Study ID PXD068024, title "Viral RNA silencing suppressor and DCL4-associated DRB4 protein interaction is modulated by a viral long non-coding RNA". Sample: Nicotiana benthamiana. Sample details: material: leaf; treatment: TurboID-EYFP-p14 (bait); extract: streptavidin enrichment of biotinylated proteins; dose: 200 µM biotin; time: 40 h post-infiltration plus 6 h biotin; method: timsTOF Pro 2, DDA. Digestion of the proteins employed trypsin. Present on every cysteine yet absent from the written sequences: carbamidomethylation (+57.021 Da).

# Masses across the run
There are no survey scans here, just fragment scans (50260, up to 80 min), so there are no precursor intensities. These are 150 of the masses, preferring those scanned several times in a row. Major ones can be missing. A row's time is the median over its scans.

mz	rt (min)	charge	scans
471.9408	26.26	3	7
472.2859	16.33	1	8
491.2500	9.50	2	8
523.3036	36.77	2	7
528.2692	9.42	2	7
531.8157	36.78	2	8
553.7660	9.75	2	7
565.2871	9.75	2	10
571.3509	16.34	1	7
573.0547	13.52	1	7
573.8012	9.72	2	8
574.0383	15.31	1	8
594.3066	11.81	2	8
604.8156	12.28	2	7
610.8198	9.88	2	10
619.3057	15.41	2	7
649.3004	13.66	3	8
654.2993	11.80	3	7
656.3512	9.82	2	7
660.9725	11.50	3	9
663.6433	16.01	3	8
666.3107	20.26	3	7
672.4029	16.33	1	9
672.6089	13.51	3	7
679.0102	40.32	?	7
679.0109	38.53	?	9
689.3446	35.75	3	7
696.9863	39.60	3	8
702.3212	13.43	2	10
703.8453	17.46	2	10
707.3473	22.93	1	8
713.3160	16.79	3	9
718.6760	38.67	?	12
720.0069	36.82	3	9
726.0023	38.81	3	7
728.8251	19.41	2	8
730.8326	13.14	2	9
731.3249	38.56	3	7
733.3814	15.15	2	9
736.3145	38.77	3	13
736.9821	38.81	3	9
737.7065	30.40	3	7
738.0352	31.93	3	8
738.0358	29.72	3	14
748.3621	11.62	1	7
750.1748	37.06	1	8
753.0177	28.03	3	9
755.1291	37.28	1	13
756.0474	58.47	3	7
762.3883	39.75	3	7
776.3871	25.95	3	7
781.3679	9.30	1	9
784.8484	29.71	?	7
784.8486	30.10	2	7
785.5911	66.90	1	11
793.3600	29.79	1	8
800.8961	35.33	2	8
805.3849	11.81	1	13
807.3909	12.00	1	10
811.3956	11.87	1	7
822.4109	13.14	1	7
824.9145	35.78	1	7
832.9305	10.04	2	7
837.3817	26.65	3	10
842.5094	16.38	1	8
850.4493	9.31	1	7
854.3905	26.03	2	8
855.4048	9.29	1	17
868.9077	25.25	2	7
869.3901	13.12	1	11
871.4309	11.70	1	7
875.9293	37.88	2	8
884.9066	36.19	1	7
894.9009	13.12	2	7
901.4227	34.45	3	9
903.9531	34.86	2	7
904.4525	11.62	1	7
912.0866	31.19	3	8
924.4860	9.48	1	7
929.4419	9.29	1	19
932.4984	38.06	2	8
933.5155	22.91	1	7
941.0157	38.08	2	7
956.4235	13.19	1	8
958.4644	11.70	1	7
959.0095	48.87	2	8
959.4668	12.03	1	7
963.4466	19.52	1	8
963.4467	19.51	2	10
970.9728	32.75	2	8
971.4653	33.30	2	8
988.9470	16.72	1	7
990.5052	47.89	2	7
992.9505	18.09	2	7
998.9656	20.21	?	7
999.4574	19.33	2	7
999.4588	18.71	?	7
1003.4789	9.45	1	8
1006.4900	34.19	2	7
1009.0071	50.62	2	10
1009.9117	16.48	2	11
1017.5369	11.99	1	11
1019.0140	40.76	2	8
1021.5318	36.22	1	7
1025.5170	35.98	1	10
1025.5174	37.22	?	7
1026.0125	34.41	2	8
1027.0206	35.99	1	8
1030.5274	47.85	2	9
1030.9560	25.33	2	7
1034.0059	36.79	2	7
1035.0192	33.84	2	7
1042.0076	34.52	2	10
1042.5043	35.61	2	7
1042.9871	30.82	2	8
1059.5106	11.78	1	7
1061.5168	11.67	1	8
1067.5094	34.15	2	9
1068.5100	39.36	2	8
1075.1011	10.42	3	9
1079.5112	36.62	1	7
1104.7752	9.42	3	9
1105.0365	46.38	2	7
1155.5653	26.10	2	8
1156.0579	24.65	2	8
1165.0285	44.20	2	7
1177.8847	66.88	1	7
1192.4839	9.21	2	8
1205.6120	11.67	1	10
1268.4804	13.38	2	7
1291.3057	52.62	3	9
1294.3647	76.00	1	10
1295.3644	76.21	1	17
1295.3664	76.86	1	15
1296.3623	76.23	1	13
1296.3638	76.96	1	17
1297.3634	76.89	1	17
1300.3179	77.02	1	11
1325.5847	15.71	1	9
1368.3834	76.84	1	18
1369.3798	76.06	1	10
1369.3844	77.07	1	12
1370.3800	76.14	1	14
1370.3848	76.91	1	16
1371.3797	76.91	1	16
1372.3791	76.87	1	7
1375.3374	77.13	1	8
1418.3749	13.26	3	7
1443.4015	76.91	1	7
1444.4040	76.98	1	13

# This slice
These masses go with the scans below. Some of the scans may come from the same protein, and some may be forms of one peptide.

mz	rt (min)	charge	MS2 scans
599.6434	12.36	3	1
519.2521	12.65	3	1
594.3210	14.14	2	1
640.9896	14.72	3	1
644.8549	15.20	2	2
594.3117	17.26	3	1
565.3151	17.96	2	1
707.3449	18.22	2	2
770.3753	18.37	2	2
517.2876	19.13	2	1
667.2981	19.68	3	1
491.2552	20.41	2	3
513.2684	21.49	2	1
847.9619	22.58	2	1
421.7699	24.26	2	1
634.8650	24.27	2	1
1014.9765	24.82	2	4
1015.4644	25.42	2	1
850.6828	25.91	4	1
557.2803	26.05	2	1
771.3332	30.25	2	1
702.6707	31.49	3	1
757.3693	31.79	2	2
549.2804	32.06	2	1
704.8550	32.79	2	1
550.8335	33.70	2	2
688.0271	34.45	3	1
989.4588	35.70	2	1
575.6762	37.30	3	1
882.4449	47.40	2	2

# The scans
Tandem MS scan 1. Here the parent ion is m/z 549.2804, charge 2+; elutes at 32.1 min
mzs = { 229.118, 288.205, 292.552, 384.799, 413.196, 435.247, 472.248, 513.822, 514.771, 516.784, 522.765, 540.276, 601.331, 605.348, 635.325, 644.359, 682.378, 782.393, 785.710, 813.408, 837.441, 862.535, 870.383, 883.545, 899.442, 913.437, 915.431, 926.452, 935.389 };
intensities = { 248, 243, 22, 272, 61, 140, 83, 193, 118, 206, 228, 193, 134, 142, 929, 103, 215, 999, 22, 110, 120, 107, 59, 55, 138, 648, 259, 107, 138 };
Peptide: ALMFFNAQR
Assignment confidence: 0.90
Fragment matches: y5 635.325, y6 782.393, y7 913.437, precursor-H2O++ 540.276

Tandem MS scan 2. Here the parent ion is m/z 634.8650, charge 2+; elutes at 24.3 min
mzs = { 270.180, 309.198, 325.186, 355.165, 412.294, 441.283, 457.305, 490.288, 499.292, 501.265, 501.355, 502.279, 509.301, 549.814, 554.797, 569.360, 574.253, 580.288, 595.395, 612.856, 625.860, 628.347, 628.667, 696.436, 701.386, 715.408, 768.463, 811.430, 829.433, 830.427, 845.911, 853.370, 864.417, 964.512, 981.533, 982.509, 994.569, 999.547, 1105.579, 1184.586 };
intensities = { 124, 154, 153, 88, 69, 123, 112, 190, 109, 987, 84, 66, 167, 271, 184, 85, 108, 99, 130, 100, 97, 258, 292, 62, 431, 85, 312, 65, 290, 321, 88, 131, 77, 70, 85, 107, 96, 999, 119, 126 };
Peptide: LGVGLQSLPQEK
Assignment confidence: 0.90
Fragment matches: y4 501.265, y6 701.386, y7 829.433, y9 999.547, y10++ 549.814, b3 270.180, b8 768.463, y7-H2O 811.430, y9-H2O 981.533, y9-NH3 982.509, b4-H2O 309.198, b11-NH3 1105.579, precursor-H2O++ 625.860

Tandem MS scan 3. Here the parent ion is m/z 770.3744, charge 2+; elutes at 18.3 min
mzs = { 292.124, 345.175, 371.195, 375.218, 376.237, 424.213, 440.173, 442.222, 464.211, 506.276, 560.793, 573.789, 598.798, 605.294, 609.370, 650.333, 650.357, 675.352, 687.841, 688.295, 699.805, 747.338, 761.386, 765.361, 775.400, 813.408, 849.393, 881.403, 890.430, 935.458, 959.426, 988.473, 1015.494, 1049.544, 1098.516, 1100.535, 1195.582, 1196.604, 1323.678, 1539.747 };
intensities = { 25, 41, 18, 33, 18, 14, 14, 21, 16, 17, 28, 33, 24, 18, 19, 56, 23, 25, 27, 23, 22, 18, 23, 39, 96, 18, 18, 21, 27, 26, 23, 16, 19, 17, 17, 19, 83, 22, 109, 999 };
Peptide: TDKPYGIN[+0.9840]GSMSLR
Assignment confidence: 0.99
Fragment matches: y4 506.276, y6 650.333, y7 765.361, y9 935.458, y10 1098.516, y11 1195.582, y12 1323.678, b3 345.175, b4 442.222, b5 605.294, b7 775.400, b8 890.430, y7-H2O 747.338, b4-H2O 424.213, precursor-H2O++ 761.386, precursor 1539.747

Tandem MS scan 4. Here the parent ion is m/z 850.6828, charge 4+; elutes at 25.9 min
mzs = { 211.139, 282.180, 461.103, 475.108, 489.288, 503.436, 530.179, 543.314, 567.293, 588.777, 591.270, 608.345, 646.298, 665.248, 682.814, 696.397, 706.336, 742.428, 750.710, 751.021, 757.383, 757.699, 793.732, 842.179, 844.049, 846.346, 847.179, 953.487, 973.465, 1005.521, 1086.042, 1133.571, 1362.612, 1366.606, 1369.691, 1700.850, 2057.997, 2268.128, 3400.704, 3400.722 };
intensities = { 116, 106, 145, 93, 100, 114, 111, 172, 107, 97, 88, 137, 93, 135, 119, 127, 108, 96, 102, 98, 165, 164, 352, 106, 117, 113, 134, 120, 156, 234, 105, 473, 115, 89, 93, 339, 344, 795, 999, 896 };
Peptide: none found

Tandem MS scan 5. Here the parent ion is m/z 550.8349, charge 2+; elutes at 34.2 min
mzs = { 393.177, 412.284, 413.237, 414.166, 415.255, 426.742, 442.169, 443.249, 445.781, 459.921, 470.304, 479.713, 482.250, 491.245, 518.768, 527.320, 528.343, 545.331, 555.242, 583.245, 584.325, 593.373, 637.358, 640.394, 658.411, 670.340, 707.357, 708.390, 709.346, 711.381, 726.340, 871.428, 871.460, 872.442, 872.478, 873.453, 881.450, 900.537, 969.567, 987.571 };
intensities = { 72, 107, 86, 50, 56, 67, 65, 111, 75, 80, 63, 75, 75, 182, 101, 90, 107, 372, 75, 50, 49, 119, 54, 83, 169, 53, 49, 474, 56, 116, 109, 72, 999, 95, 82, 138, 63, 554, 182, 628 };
Peptide: LSELLGLEVK
Assignment confidence: 0.75
Next best: something unlisted, probability 0.25
Fragment matches: y5 545.331, y6 658.411, y8 900.537, y9 987.571, b4 443.249, y5-H2O 527.320, y9-H2O 969.567, a4 415.255, int(ELLG) 413.237

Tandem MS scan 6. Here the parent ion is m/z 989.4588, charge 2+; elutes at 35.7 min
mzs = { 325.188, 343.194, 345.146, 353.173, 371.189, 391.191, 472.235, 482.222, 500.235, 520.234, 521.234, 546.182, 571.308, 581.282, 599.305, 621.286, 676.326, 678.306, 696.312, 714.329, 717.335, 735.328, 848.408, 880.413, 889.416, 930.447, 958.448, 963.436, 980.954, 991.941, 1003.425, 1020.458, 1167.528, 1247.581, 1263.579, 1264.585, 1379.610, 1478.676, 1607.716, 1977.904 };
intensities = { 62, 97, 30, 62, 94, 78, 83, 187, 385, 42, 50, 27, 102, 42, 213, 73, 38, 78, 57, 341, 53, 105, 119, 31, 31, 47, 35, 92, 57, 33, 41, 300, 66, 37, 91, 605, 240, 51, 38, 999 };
Peptide: EAGIEVDPFGDLNTESER
Assignment confidence: 0.99
Fragment matches: y3 391.191, y4 520.234, y5 621.286, y6 735.328, y7 848.408, y8 963.436, y9 1020.458, y10 1167.528, y11 1264.585, y12 1379.610, y13 1478.676, y14 1607.716, y16++ 889.416, b4 371.189, b5 500.235, b6 599.305, b7 714.329, b9 958.448, y9-NH3 1003.425, y16-H2O++ 880.413, b5-H2O 482.222, b7-H2O 696.312, a6 571.308, precursor-NH3++ 980.954, precursor 1977.904

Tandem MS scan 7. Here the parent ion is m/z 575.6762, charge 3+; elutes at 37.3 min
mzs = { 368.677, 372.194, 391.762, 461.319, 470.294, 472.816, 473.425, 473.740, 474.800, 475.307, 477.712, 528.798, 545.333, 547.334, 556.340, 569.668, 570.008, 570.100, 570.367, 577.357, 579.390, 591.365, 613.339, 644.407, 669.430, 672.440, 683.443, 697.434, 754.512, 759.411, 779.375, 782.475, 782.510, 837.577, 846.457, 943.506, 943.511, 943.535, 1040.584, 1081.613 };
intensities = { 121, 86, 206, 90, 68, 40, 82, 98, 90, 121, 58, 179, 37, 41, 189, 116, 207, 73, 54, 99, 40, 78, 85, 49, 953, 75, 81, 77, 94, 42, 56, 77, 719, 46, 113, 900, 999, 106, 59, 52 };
Peptide: AKGVSLLLPSDVVIADK
Assignment confidence: 0.90
Fragment matches: y5 545.333, y6 644.407, y7 759.411, y8 846.457, y9 943.511, y10++ 528.798, b6 556.340, b7 669.430, b8 782.510, b8++ 391.762, b11 1081.613, b10-H2O++ 474.800, precursor-H2O+++ 569.668, precursor-NH3+++ 570.008

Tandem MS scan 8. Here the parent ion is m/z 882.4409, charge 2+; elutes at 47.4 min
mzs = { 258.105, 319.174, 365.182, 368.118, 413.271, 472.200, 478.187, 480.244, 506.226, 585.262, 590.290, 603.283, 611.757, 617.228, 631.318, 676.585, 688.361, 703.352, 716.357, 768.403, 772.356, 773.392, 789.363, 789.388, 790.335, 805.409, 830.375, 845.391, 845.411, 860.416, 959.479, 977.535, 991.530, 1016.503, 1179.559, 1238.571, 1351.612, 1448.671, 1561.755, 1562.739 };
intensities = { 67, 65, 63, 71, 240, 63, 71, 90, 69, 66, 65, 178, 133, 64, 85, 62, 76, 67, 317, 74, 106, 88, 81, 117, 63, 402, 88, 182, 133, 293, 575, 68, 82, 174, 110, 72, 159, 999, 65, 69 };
Peptide: unassigned

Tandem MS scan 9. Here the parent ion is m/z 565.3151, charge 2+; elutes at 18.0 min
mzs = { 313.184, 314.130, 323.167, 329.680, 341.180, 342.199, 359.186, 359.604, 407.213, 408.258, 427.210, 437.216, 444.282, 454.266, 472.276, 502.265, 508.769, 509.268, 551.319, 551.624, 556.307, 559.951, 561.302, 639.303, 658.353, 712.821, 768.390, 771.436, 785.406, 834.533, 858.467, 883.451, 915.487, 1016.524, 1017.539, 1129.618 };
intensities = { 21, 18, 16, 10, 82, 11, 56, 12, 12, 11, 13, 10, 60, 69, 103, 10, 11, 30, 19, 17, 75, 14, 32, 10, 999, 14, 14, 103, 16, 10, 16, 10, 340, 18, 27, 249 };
Peptide: unassigned

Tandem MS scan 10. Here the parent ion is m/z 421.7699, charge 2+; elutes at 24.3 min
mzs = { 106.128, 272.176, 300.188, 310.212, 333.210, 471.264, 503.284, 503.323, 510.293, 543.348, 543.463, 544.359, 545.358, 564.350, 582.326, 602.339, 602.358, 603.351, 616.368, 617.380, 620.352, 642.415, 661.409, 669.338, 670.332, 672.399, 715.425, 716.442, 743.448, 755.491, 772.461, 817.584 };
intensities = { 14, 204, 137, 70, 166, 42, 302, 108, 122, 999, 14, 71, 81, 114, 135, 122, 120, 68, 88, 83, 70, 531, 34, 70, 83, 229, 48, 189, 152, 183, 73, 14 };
Peptide: SLVPLVSK
Assignment confidence: 0.90
Fragment matches: y3 333.210, y5 543.348, y5++ 272.176, y6 642.415, y7 755.491, b3 300.188, int(LVP) 310.212

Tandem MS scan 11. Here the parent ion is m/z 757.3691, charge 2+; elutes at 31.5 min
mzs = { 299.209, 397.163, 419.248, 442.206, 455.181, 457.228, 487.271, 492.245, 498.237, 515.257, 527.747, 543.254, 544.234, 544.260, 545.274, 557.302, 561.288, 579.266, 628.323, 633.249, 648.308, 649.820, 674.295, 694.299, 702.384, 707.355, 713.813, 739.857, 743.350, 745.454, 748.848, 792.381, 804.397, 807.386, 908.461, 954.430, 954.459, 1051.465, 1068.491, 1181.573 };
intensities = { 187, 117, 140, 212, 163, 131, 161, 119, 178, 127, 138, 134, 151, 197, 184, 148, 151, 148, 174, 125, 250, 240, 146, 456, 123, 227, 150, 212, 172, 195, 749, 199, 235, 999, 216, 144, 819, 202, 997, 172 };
Peptide: FANLNFIDSESTR
Assignment confidence: 0.99
Fragment matches: y4 492.245, y5 579.266, y6 694.299, y7 807.386, y8 954.459, y9 1068.491, y10 1181.573, y11++ 648.308, b6 707.355, y9-NH3 1051.465, b5-NH3 543.254, precursor-NH3++ 748.848

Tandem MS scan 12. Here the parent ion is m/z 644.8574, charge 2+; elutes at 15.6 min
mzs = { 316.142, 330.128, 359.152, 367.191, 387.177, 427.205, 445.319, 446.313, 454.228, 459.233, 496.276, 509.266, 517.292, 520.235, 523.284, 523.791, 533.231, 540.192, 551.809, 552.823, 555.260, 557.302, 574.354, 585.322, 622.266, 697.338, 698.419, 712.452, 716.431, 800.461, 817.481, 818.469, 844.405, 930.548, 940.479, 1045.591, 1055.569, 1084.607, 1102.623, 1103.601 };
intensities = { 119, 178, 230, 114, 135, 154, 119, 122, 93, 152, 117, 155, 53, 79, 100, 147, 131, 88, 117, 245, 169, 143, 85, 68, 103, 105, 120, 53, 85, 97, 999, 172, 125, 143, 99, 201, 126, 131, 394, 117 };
Peptide: SVGDLTAAELKGK
Assignment confidence: 0.99
Fragment matches: y4 445.319, y5 574.354, y7 716.431, y8 817.481, y9 930.548, y10 1045.591, y11 1102.623, y11++ 551.809, b4 359.152, b9 844.405, y7-H2O 698.419, y8-NH3 800.461, y11-H2O 1084.607, b5-H2O 454.228, b8-H2O 697.338

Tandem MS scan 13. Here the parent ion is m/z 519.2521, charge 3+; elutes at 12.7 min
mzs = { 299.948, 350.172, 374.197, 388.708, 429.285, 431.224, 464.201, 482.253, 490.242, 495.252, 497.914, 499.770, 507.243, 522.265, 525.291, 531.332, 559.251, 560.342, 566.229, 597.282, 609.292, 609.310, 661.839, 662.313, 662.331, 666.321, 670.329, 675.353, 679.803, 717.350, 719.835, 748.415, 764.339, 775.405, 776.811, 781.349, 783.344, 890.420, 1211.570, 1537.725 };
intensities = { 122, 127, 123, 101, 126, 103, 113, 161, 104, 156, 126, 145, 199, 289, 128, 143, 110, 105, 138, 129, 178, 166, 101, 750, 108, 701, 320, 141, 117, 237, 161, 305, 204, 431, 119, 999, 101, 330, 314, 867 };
Against scan 3, the neutral mass is about 16.00 Da heavier. Shared peaks include scan 3's b7 and b8. Shifted by that mass: scan 3's y4 to 522.265, y6 to 666.321, y7 to 781.349, y11 to 1211.570.
Peptide: TDKPYGIN[+0.9840]GSM[+15.9949]SLR
Assignment confidence: 0.99
Fragment matches: y4 522.265, y5 609.310, y6 666.321, y7 781.349, y11 1211.570, y12++ 670.329, b6 662.313, b7 775.405, b8 890.420, y7-CH4SO 717.350, y7-NH3 764.339, y11-H2O++ 597.282

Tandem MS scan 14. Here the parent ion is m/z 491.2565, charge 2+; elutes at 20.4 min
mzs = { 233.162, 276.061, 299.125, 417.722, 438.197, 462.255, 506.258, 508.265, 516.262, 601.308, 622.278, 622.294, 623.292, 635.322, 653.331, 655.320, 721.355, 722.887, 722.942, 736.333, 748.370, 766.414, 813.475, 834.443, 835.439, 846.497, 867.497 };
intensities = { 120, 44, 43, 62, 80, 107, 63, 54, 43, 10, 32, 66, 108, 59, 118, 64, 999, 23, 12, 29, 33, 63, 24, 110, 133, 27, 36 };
Peptide: FIVCDISK
Assignment confidence: 0.99
Fragment matches: y4 462.255, y5 622.294, y6 721.355, y7 834.443, y7++ 417.722, b6 748.370, a2 233.162

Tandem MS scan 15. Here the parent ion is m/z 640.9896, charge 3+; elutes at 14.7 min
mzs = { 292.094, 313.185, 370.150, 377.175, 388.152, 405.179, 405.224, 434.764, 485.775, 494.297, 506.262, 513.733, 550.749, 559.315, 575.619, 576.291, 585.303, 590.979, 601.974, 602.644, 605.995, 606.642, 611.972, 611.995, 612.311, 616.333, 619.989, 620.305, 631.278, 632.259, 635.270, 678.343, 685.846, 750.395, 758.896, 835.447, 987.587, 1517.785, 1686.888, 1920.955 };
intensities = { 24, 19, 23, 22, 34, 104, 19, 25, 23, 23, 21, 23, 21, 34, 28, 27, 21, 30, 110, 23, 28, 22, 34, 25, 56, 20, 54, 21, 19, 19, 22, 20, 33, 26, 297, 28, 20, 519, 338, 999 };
Peptide: SM[+15.9949]GLPTSDETQKQEILK
Assignment confidence: 0.90
Fragment matches: y8 987.587, y8++ 494.297, y10++ 616.333, y13++ 758.896, y15 1686.888, b3 292.094, b4 405.179, y7-H2O++ 434.764, y8-NH3++ 485.775, y13-NH3++ 750.395, y15-NH3++ 835.447, precursor 1920.955

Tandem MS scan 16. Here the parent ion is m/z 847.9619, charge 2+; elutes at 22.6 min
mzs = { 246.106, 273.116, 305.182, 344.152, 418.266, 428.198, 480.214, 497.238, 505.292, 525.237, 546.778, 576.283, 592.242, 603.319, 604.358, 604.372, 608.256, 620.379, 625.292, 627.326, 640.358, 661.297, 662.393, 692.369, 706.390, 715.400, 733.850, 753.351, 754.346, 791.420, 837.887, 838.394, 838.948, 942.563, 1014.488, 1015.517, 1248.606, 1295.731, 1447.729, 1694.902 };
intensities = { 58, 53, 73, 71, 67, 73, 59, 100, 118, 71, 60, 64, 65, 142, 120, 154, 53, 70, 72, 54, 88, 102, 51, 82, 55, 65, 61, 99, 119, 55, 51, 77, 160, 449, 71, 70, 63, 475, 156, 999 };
Peptide: LGNDPQQPLQVSIASK
Assignment confidence: 0.99
Fragment matches: y3 305.182, y4 418.266, y5 505.292, y6 604.372, y9 942.563, y12 1295.731, y15++ 791.420, b5 497.238, b6 625.292, b7 753.351, y7-NH3 715.400, b5-NH3 480.214, precursor-H2O++ 838.948, precursor 1694.902, int(PQQPLQ) 692.369

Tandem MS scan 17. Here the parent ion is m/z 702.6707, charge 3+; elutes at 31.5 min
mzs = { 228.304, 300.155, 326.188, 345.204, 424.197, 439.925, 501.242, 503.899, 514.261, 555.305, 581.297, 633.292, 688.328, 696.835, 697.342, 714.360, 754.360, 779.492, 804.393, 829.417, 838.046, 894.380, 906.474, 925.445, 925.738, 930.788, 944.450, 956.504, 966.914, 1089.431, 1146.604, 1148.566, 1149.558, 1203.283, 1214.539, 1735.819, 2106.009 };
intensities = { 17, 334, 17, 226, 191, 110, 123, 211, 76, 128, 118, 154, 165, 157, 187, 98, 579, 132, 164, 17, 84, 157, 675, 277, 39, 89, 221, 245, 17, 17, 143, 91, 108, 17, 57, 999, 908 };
Peptide: EAGIEVDPFGDLNTESERK
Assignment confidence: 0.60
Next best: something unlisted, probability 0.40
Fragment matches: y10 1148.566, y12++ 696.835, y13++ 754.360, y15 1735.819, y12-NH3++ 688.328, y17-H2O++ 944.450, b6-H2O 581.297, precursor 2106.009, int(GIE) 300.155, y12++ isotope 697.342

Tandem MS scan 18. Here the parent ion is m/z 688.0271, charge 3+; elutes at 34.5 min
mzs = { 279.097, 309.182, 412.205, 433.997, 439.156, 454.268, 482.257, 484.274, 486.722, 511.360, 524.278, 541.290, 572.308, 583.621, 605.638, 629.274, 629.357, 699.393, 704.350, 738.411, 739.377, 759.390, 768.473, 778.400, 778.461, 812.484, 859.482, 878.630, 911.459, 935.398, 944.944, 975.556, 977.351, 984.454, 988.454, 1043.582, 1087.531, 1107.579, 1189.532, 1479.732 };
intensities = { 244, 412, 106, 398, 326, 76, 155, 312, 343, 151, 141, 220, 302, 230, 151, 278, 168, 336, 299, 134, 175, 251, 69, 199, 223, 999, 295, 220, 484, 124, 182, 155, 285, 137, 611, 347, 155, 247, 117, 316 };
Peptide: KLASLADLYVNDAFGTAHR
Assignment confidence: 0.90
Fragment matches: y5 541.290, y7 759.390, y9 988.454, y10 1087.531, b7 699.393, b8 812.484, b9 975.556

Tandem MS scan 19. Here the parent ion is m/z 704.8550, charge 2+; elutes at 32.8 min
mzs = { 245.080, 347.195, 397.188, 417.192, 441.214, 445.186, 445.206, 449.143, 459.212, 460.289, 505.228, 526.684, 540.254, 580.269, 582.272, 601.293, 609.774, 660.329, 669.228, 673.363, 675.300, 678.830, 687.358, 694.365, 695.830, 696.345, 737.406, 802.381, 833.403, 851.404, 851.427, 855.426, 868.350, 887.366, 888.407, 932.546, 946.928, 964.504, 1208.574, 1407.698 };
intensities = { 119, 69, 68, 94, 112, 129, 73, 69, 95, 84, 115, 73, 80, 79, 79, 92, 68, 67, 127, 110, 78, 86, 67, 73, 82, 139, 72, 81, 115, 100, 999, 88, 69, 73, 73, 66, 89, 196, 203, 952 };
Peptide: VTDELFDEIATR
Assignment confidence: 0.90
Fragment matches: y4 460.289, y7 851.427, y8 964.504, y10 1208.574, b4 445.186, y7-H2O 833.403, precursor-NH3++ 696.345, int(DELF) 505.228

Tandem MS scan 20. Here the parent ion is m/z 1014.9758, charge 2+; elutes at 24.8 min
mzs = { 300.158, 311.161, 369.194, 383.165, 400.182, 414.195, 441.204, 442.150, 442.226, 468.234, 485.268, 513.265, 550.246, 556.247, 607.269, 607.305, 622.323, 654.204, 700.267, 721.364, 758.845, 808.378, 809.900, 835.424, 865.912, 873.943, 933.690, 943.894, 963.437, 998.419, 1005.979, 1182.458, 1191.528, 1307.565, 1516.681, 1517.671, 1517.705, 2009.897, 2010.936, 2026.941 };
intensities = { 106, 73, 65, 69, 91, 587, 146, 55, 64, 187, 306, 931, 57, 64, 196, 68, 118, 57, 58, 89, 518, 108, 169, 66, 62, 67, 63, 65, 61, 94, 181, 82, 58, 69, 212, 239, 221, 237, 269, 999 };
Peptide: ADLNVPLDDNQNITDDTR
Assignment confidence: 0.90
Fragment matches: y5 607.269, y10 1191.528, y13 1516.681, y13++ 758.845, y14++ 808.378, b3 300.158, b4 414.195, b5 513.265, a5 485.268, precursor-H2O++ 1005.979, int(DLNV) 442.226

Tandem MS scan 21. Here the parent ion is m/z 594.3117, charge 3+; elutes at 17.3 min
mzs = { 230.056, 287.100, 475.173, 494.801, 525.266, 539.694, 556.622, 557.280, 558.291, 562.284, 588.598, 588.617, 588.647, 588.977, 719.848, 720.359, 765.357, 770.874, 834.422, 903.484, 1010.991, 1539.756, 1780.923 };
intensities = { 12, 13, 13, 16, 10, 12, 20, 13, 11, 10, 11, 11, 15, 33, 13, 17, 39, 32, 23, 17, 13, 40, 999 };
Peptide: LKTDKPYGIN[+0.9840]GSMSLR
Assignment confidence: 0.70
Next best: something unlisted, probability 0.30
Fragment matches: y7 765.357, y13++ 719.848, y14 1539.756, y15++ 834.422, b8 903.484, precursor-NH3+++ 588.647, precursor 1780.923

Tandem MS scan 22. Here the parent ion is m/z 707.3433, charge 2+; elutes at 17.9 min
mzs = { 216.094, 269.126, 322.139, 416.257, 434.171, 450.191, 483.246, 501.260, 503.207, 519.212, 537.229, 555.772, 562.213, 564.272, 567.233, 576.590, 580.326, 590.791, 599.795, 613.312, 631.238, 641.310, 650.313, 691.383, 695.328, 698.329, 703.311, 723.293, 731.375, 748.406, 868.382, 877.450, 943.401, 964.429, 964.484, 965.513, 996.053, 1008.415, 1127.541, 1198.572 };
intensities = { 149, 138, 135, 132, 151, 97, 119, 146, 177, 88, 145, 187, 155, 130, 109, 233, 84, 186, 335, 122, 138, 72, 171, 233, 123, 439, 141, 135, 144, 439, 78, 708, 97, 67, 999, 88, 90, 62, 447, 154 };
Peptide: NTAYSEGFQAGIR
Assignment confidence: 0.99
Fragment matches: y4 416.257, y6 691.383, y7 748.406, y8 877.450, y9 964.484, y10 1127.541, y10++ 564.272, y11 1198.572, y11++ 599.795, y12++ 650.313, b2 216.094, b4 450.191, b5 537.229, b7 723.293, y7-NH3 731.375, y10-NH3++ 555.772, y11-H2O++ 590.791, y12-H2O++ 641.310, b3-H2O 269.126, b5-H2O 519.212, precursor-H2O++ 698.329, int(AYS) 322.139

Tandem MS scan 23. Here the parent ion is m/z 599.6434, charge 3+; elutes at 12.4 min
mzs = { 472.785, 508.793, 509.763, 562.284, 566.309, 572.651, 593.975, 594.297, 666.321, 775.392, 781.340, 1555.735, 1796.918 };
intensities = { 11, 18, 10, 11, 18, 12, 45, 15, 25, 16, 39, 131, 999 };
Peptide: LKTDKPYGIN[+0.9840]GSM[+15.9949]SLR
Assignment confidence: 0.60
Next best: something unlisted, probability 0.40
Fragment matches: y6 666.321, y7 781.340, y14 1555.735, b9++ 508.793, b10++ 566.309, precursor-NH3+++ 593.975, precursor 1796.918

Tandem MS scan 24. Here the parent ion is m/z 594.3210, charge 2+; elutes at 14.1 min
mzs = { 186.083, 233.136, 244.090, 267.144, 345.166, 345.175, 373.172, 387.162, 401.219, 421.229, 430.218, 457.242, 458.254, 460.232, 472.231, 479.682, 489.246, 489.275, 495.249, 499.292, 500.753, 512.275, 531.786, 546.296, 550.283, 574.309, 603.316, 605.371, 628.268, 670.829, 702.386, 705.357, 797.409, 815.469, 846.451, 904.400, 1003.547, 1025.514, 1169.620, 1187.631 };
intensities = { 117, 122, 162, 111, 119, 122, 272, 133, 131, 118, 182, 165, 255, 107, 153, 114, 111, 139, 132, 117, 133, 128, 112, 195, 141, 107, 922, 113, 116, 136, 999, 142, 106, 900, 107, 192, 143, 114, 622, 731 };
Peptide: SDAVIVGGNTVR
Assignment confidence: 0.90
Fragment matches: y4 489.275, y5 546.296, y6 603.316, y7 702.386, y8 815.469, b4 373.172, a4 345.175, precursor 1187.631

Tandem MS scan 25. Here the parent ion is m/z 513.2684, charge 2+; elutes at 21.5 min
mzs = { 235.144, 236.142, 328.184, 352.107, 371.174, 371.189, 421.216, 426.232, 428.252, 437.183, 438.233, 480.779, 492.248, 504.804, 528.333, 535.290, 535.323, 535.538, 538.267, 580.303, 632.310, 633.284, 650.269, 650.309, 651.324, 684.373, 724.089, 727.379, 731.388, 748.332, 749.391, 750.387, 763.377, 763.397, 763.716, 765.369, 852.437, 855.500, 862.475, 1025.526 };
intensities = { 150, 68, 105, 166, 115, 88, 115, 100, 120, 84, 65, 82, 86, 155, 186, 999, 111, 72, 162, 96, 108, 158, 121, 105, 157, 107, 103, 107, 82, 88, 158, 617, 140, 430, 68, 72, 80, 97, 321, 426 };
Peptide: YVIDPGFSK
Assignment confidence: 0.99
Fragment matches: y4 438.233, y5 535.290, y6 650.309, y7 763.397, y8 862.475, y4-NH3 421.216, y6-H2O 632.310, y6-NH3 633.284, a2 235.144, precursor 1025.526, int(VID) 328.184

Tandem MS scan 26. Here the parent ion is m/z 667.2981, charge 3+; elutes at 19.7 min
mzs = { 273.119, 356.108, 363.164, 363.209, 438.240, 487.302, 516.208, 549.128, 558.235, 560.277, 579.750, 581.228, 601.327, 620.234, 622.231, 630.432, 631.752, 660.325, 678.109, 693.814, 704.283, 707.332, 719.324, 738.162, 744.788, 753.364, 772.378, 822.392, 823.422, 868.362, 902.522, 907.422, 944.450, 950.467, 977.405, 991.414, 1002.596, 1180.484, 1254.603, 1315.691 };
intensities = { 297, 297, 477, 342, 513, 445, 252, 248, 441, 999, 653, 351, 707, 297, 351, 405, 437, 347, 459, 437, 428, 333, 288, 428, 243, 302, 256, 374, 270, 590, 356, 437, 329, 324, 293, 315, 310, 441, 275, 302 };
Peptide: unassigned

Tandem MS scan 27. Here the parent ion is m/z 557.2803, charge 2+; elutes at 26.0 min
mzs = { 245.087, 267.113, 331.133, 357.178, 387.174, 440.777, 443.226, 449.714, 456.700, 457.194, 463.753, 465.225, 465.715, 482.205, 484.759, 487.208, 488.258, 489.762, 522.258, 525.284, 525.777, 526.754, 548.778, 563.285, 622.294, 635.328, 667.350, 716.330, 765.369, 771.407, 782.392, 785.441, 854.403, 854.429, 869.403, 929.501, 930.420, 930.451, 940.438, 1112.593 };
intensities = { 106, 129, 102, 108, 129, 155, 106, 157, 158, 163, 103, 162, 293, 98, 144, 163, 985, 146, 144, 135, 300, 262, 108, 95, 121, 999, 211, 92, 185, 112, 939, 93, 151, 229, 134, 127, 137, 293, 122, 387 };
Peptide: ALM[+15.9949]FFNAQR
Assignment confidence: 0.99
Fragment matches: y4 488.258, y5 635.328, y6 782.392, y7++ 465.225, y6-NH3 765.369, y7-NH3++ 456.700, precursor-CH4SO++ 525.284

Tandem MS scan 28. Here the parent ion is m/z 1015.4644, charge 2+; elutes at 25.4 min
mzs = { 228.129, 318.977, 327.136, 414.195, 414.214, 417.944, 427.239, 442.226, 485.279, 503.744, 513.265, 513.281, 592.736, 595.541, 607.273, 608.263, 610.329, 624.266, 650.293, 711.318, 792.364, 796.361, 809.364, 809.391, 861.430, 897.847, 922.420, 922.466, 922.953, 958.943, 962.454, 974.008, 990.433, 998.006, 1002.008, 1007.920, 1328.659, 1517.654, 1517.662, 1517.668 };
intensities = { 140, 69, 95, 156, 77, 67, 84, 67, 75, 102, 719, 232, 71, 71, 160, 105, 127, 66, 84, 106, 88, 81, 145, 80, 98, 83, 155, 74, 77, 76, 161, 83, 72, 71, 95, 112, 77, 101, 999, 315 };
Relative to scan 20, the neutral mass is about 0.98 Da heavier. Shared peaks include scan 20's b4, b5 and y5. Shifted by that mass: that scan's y13 to 1517.668.
Peptide: ADLNVPLDDN[+0.9840]QNITDDTR
Assignment confidence: 0.55
Next best: something unlisted, probability 0.45
Fragment matches: y5 607.273, y8 962.454, y13 1517.668, y16++ 922.420, b4 414.195, b5 513.265, b6 610.329, int(DLNV) 442.226

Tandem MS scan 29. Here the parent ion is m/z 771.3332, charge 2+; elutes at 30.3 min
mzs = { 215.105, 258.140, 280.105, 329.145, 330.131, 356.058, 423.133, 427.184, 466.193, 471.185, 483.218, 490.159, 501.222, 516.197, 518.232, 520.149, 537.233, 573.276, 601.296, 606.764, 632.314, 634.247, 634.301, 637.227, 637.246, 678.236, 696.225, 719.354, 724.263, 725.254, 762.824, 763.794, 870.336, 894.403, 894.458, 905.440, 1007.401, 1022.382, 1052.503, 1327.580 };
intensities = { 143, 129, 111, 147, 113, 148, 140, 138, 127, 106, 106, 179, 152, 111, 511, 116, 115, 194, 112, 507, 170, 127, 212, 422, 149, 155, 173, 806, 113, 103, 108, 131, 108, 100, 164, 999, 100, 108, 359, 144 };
Peptide: VDDCFWSLEDQK
Assignment confidence: 0.99
Fragment matches: y5 632.314, y6 719.354, y7 905.440, y8 1052.503, y9++ 606.764, y10 1327.580, b2 215.105, b3 330.131, b4 490.159, b5 637.227, y2-NH3 258.140, y4-H2O 501.222, precursor-NH3++ 762.824, int(DCF) 423.133

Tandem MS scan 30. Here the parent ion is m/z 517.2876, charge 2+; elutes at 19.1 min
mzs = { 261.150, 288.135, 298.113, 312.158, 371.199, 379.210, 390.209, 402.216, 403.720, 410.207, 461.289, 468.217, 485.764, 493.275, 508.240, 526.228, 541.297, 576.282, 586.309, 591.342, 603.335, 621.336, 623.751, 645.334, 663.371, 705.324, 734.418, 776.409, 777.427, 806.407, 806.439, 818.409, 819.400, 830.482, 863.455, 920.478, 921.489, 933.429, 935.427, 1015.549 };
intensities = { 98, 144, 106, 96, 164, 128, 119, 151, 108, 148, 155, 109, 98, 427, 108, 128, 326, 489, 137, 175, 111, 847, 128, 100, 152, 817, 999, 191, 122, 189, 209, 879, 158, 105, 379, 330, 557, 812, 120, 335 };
Peptide: LGELQAQFK
Assignment confidence: 0.99
Fragment matches: y4 493.275, y5 621.336, y6 734.418, y7 863.455, y8 920.478, b5 541.297

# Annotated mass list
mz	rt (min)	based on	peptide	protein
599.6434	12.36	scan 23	LKTDKPYGIN[+0.9840]GSM[+15.9949]SLR (uncertain)	PSBR, if the peptide is right
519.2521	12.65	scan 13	TDKPYGIN[+0.9840]GSM[+15.9949]SLR	PSBR
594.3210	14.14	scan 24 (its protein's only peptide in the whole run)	SDAVIVGGNTVR	5-amino-6-(5-phosphoribosylamino)uracil reductase (A0A1U7WHS6) (rests on one peptide)
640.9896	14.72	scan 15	SM[+15.9949]GLPTSDETQKQEILK	Protein BOBBER 1-like (A0A1U7V755)
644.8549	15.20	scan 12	SVGDLTAAELKGK	Phosphoglycerate kinase, chloroplastic (Q42961)
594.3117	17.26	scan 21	LKTDKPYGIN[+0.9840]GSMSLR (uncertain)	PSBR, if the peptide is right
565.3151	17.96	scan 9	no label	-
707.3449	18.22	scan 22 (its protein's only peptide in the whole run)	NTAYSEGFQAGIR	Uncharacterized protein LOC104243413 (A0A1U7YCC5) (rests on one peptide)
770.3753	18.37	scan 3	TDKPYGIN[+0.9840]GSMSLR	PSBR
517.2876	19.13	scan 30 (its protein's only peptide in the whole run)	LGELQAQFK	Helicase SKI2W (A0A1U7V600) (rests on one peptide)
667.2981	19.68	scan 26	no label	-
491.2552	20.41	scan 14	FIVCDISK	Protein BOBBER 1-like (A0A1U7V755)
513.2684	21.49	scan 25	YVIDPGFSK	RNA helicase (A0A1U7Y7H1)
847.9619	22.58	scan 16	LGNDPQQPLQVSIASK	non-specific serine/threonine protein kinase (A0A1U7XPP7)
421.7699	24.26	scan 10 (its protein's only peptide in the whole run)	SLVPLVSK	Translation initiation factor eIF2B subunit gamma (A0A1U7YB97) (rests on one peptide)
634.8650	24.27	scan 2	LGVGLQSLPQEK	Transcription factor GTE7-like (A0A1U7VAB2)
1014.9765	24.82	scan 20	ADLNVPLDDNQNITDDTR	Phosphoglycerate kinase, chloroplastic (Q42961)
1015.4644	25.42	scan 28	ADLNVPLDDN[+0.9840]QNITDDTR (uncertain)	Phosphoglycerate kinase, chloroplastic (Q42961), if the peptide is right
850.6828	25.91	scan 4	no label	-
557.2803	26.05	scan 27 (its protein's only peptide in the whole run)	ALM[+15.9949]FFNAQR	Endoglucanase (A0A1U7VG27) (rests on one peptide)
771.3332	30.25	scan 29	VDDCFWSLEDQK	Protein BOBBER 1-like (A0A1U7V755)
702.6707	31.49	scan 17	EAGIEVDPFGDLNTESERK (uncertain)	aspartate--tRNA ligase (A0A1U7XK50), if the peptide is right
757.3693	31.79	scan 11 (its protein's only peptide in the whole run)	FANLNFIDSESTR	Uncharacterized protein LOC104238976 (A0A1U7XZ66) (rests on one peptide)
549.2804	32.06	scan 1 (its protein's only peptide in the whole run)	ALMFFNAQR	Endoglucanase (A0A1U7VG27) (rests on one peptide)
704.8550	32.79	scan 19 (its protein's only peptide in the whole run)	VTDELFDEIATR	Uncharacterized protein LOC104214101 isoform X1 (A0A1U7VJK1) (rests on one peptide)
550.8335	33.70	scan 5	LSELLGLEVK (uncertain)	a variant or close relative of Phosphoglycerate kinase, chloroplastic (Q42961), if the peptide is right
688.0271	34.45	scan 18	KLASLADLYVNDAFGTAHR	Phosphoglycerate kinase, chloroplastic (Q42961)
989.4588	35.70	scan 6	EAGIEVDPFGDLNTESER	aspartate--tRNA ligase (A0A1U7XK50)
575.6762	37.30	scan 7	AKGVSLLLPSDVVIADK	Phosphoglycerate kinase, chloroplastic (Q42961)
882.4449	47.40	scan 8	no label	-

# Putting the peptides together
- Scans 7, 12, 18 and 20: 4 peptides of Phosphoglycerate kinase, chloroplastic (Q42961, Nicotiana tabacum). These scans cover residues 80-92, 98-115, 211-229 and 334-350 of its 481 residues. Scans 5 and 28 may belong here too.
- Scans 14, 15 and 29: 3 peptides of Protein BOBBER 1-like (LOC104210799, A0A1U7V755, Nicotiana sylvestris). These scans cover residues 167-174, 198-209 and 268-284 of its 301 residues.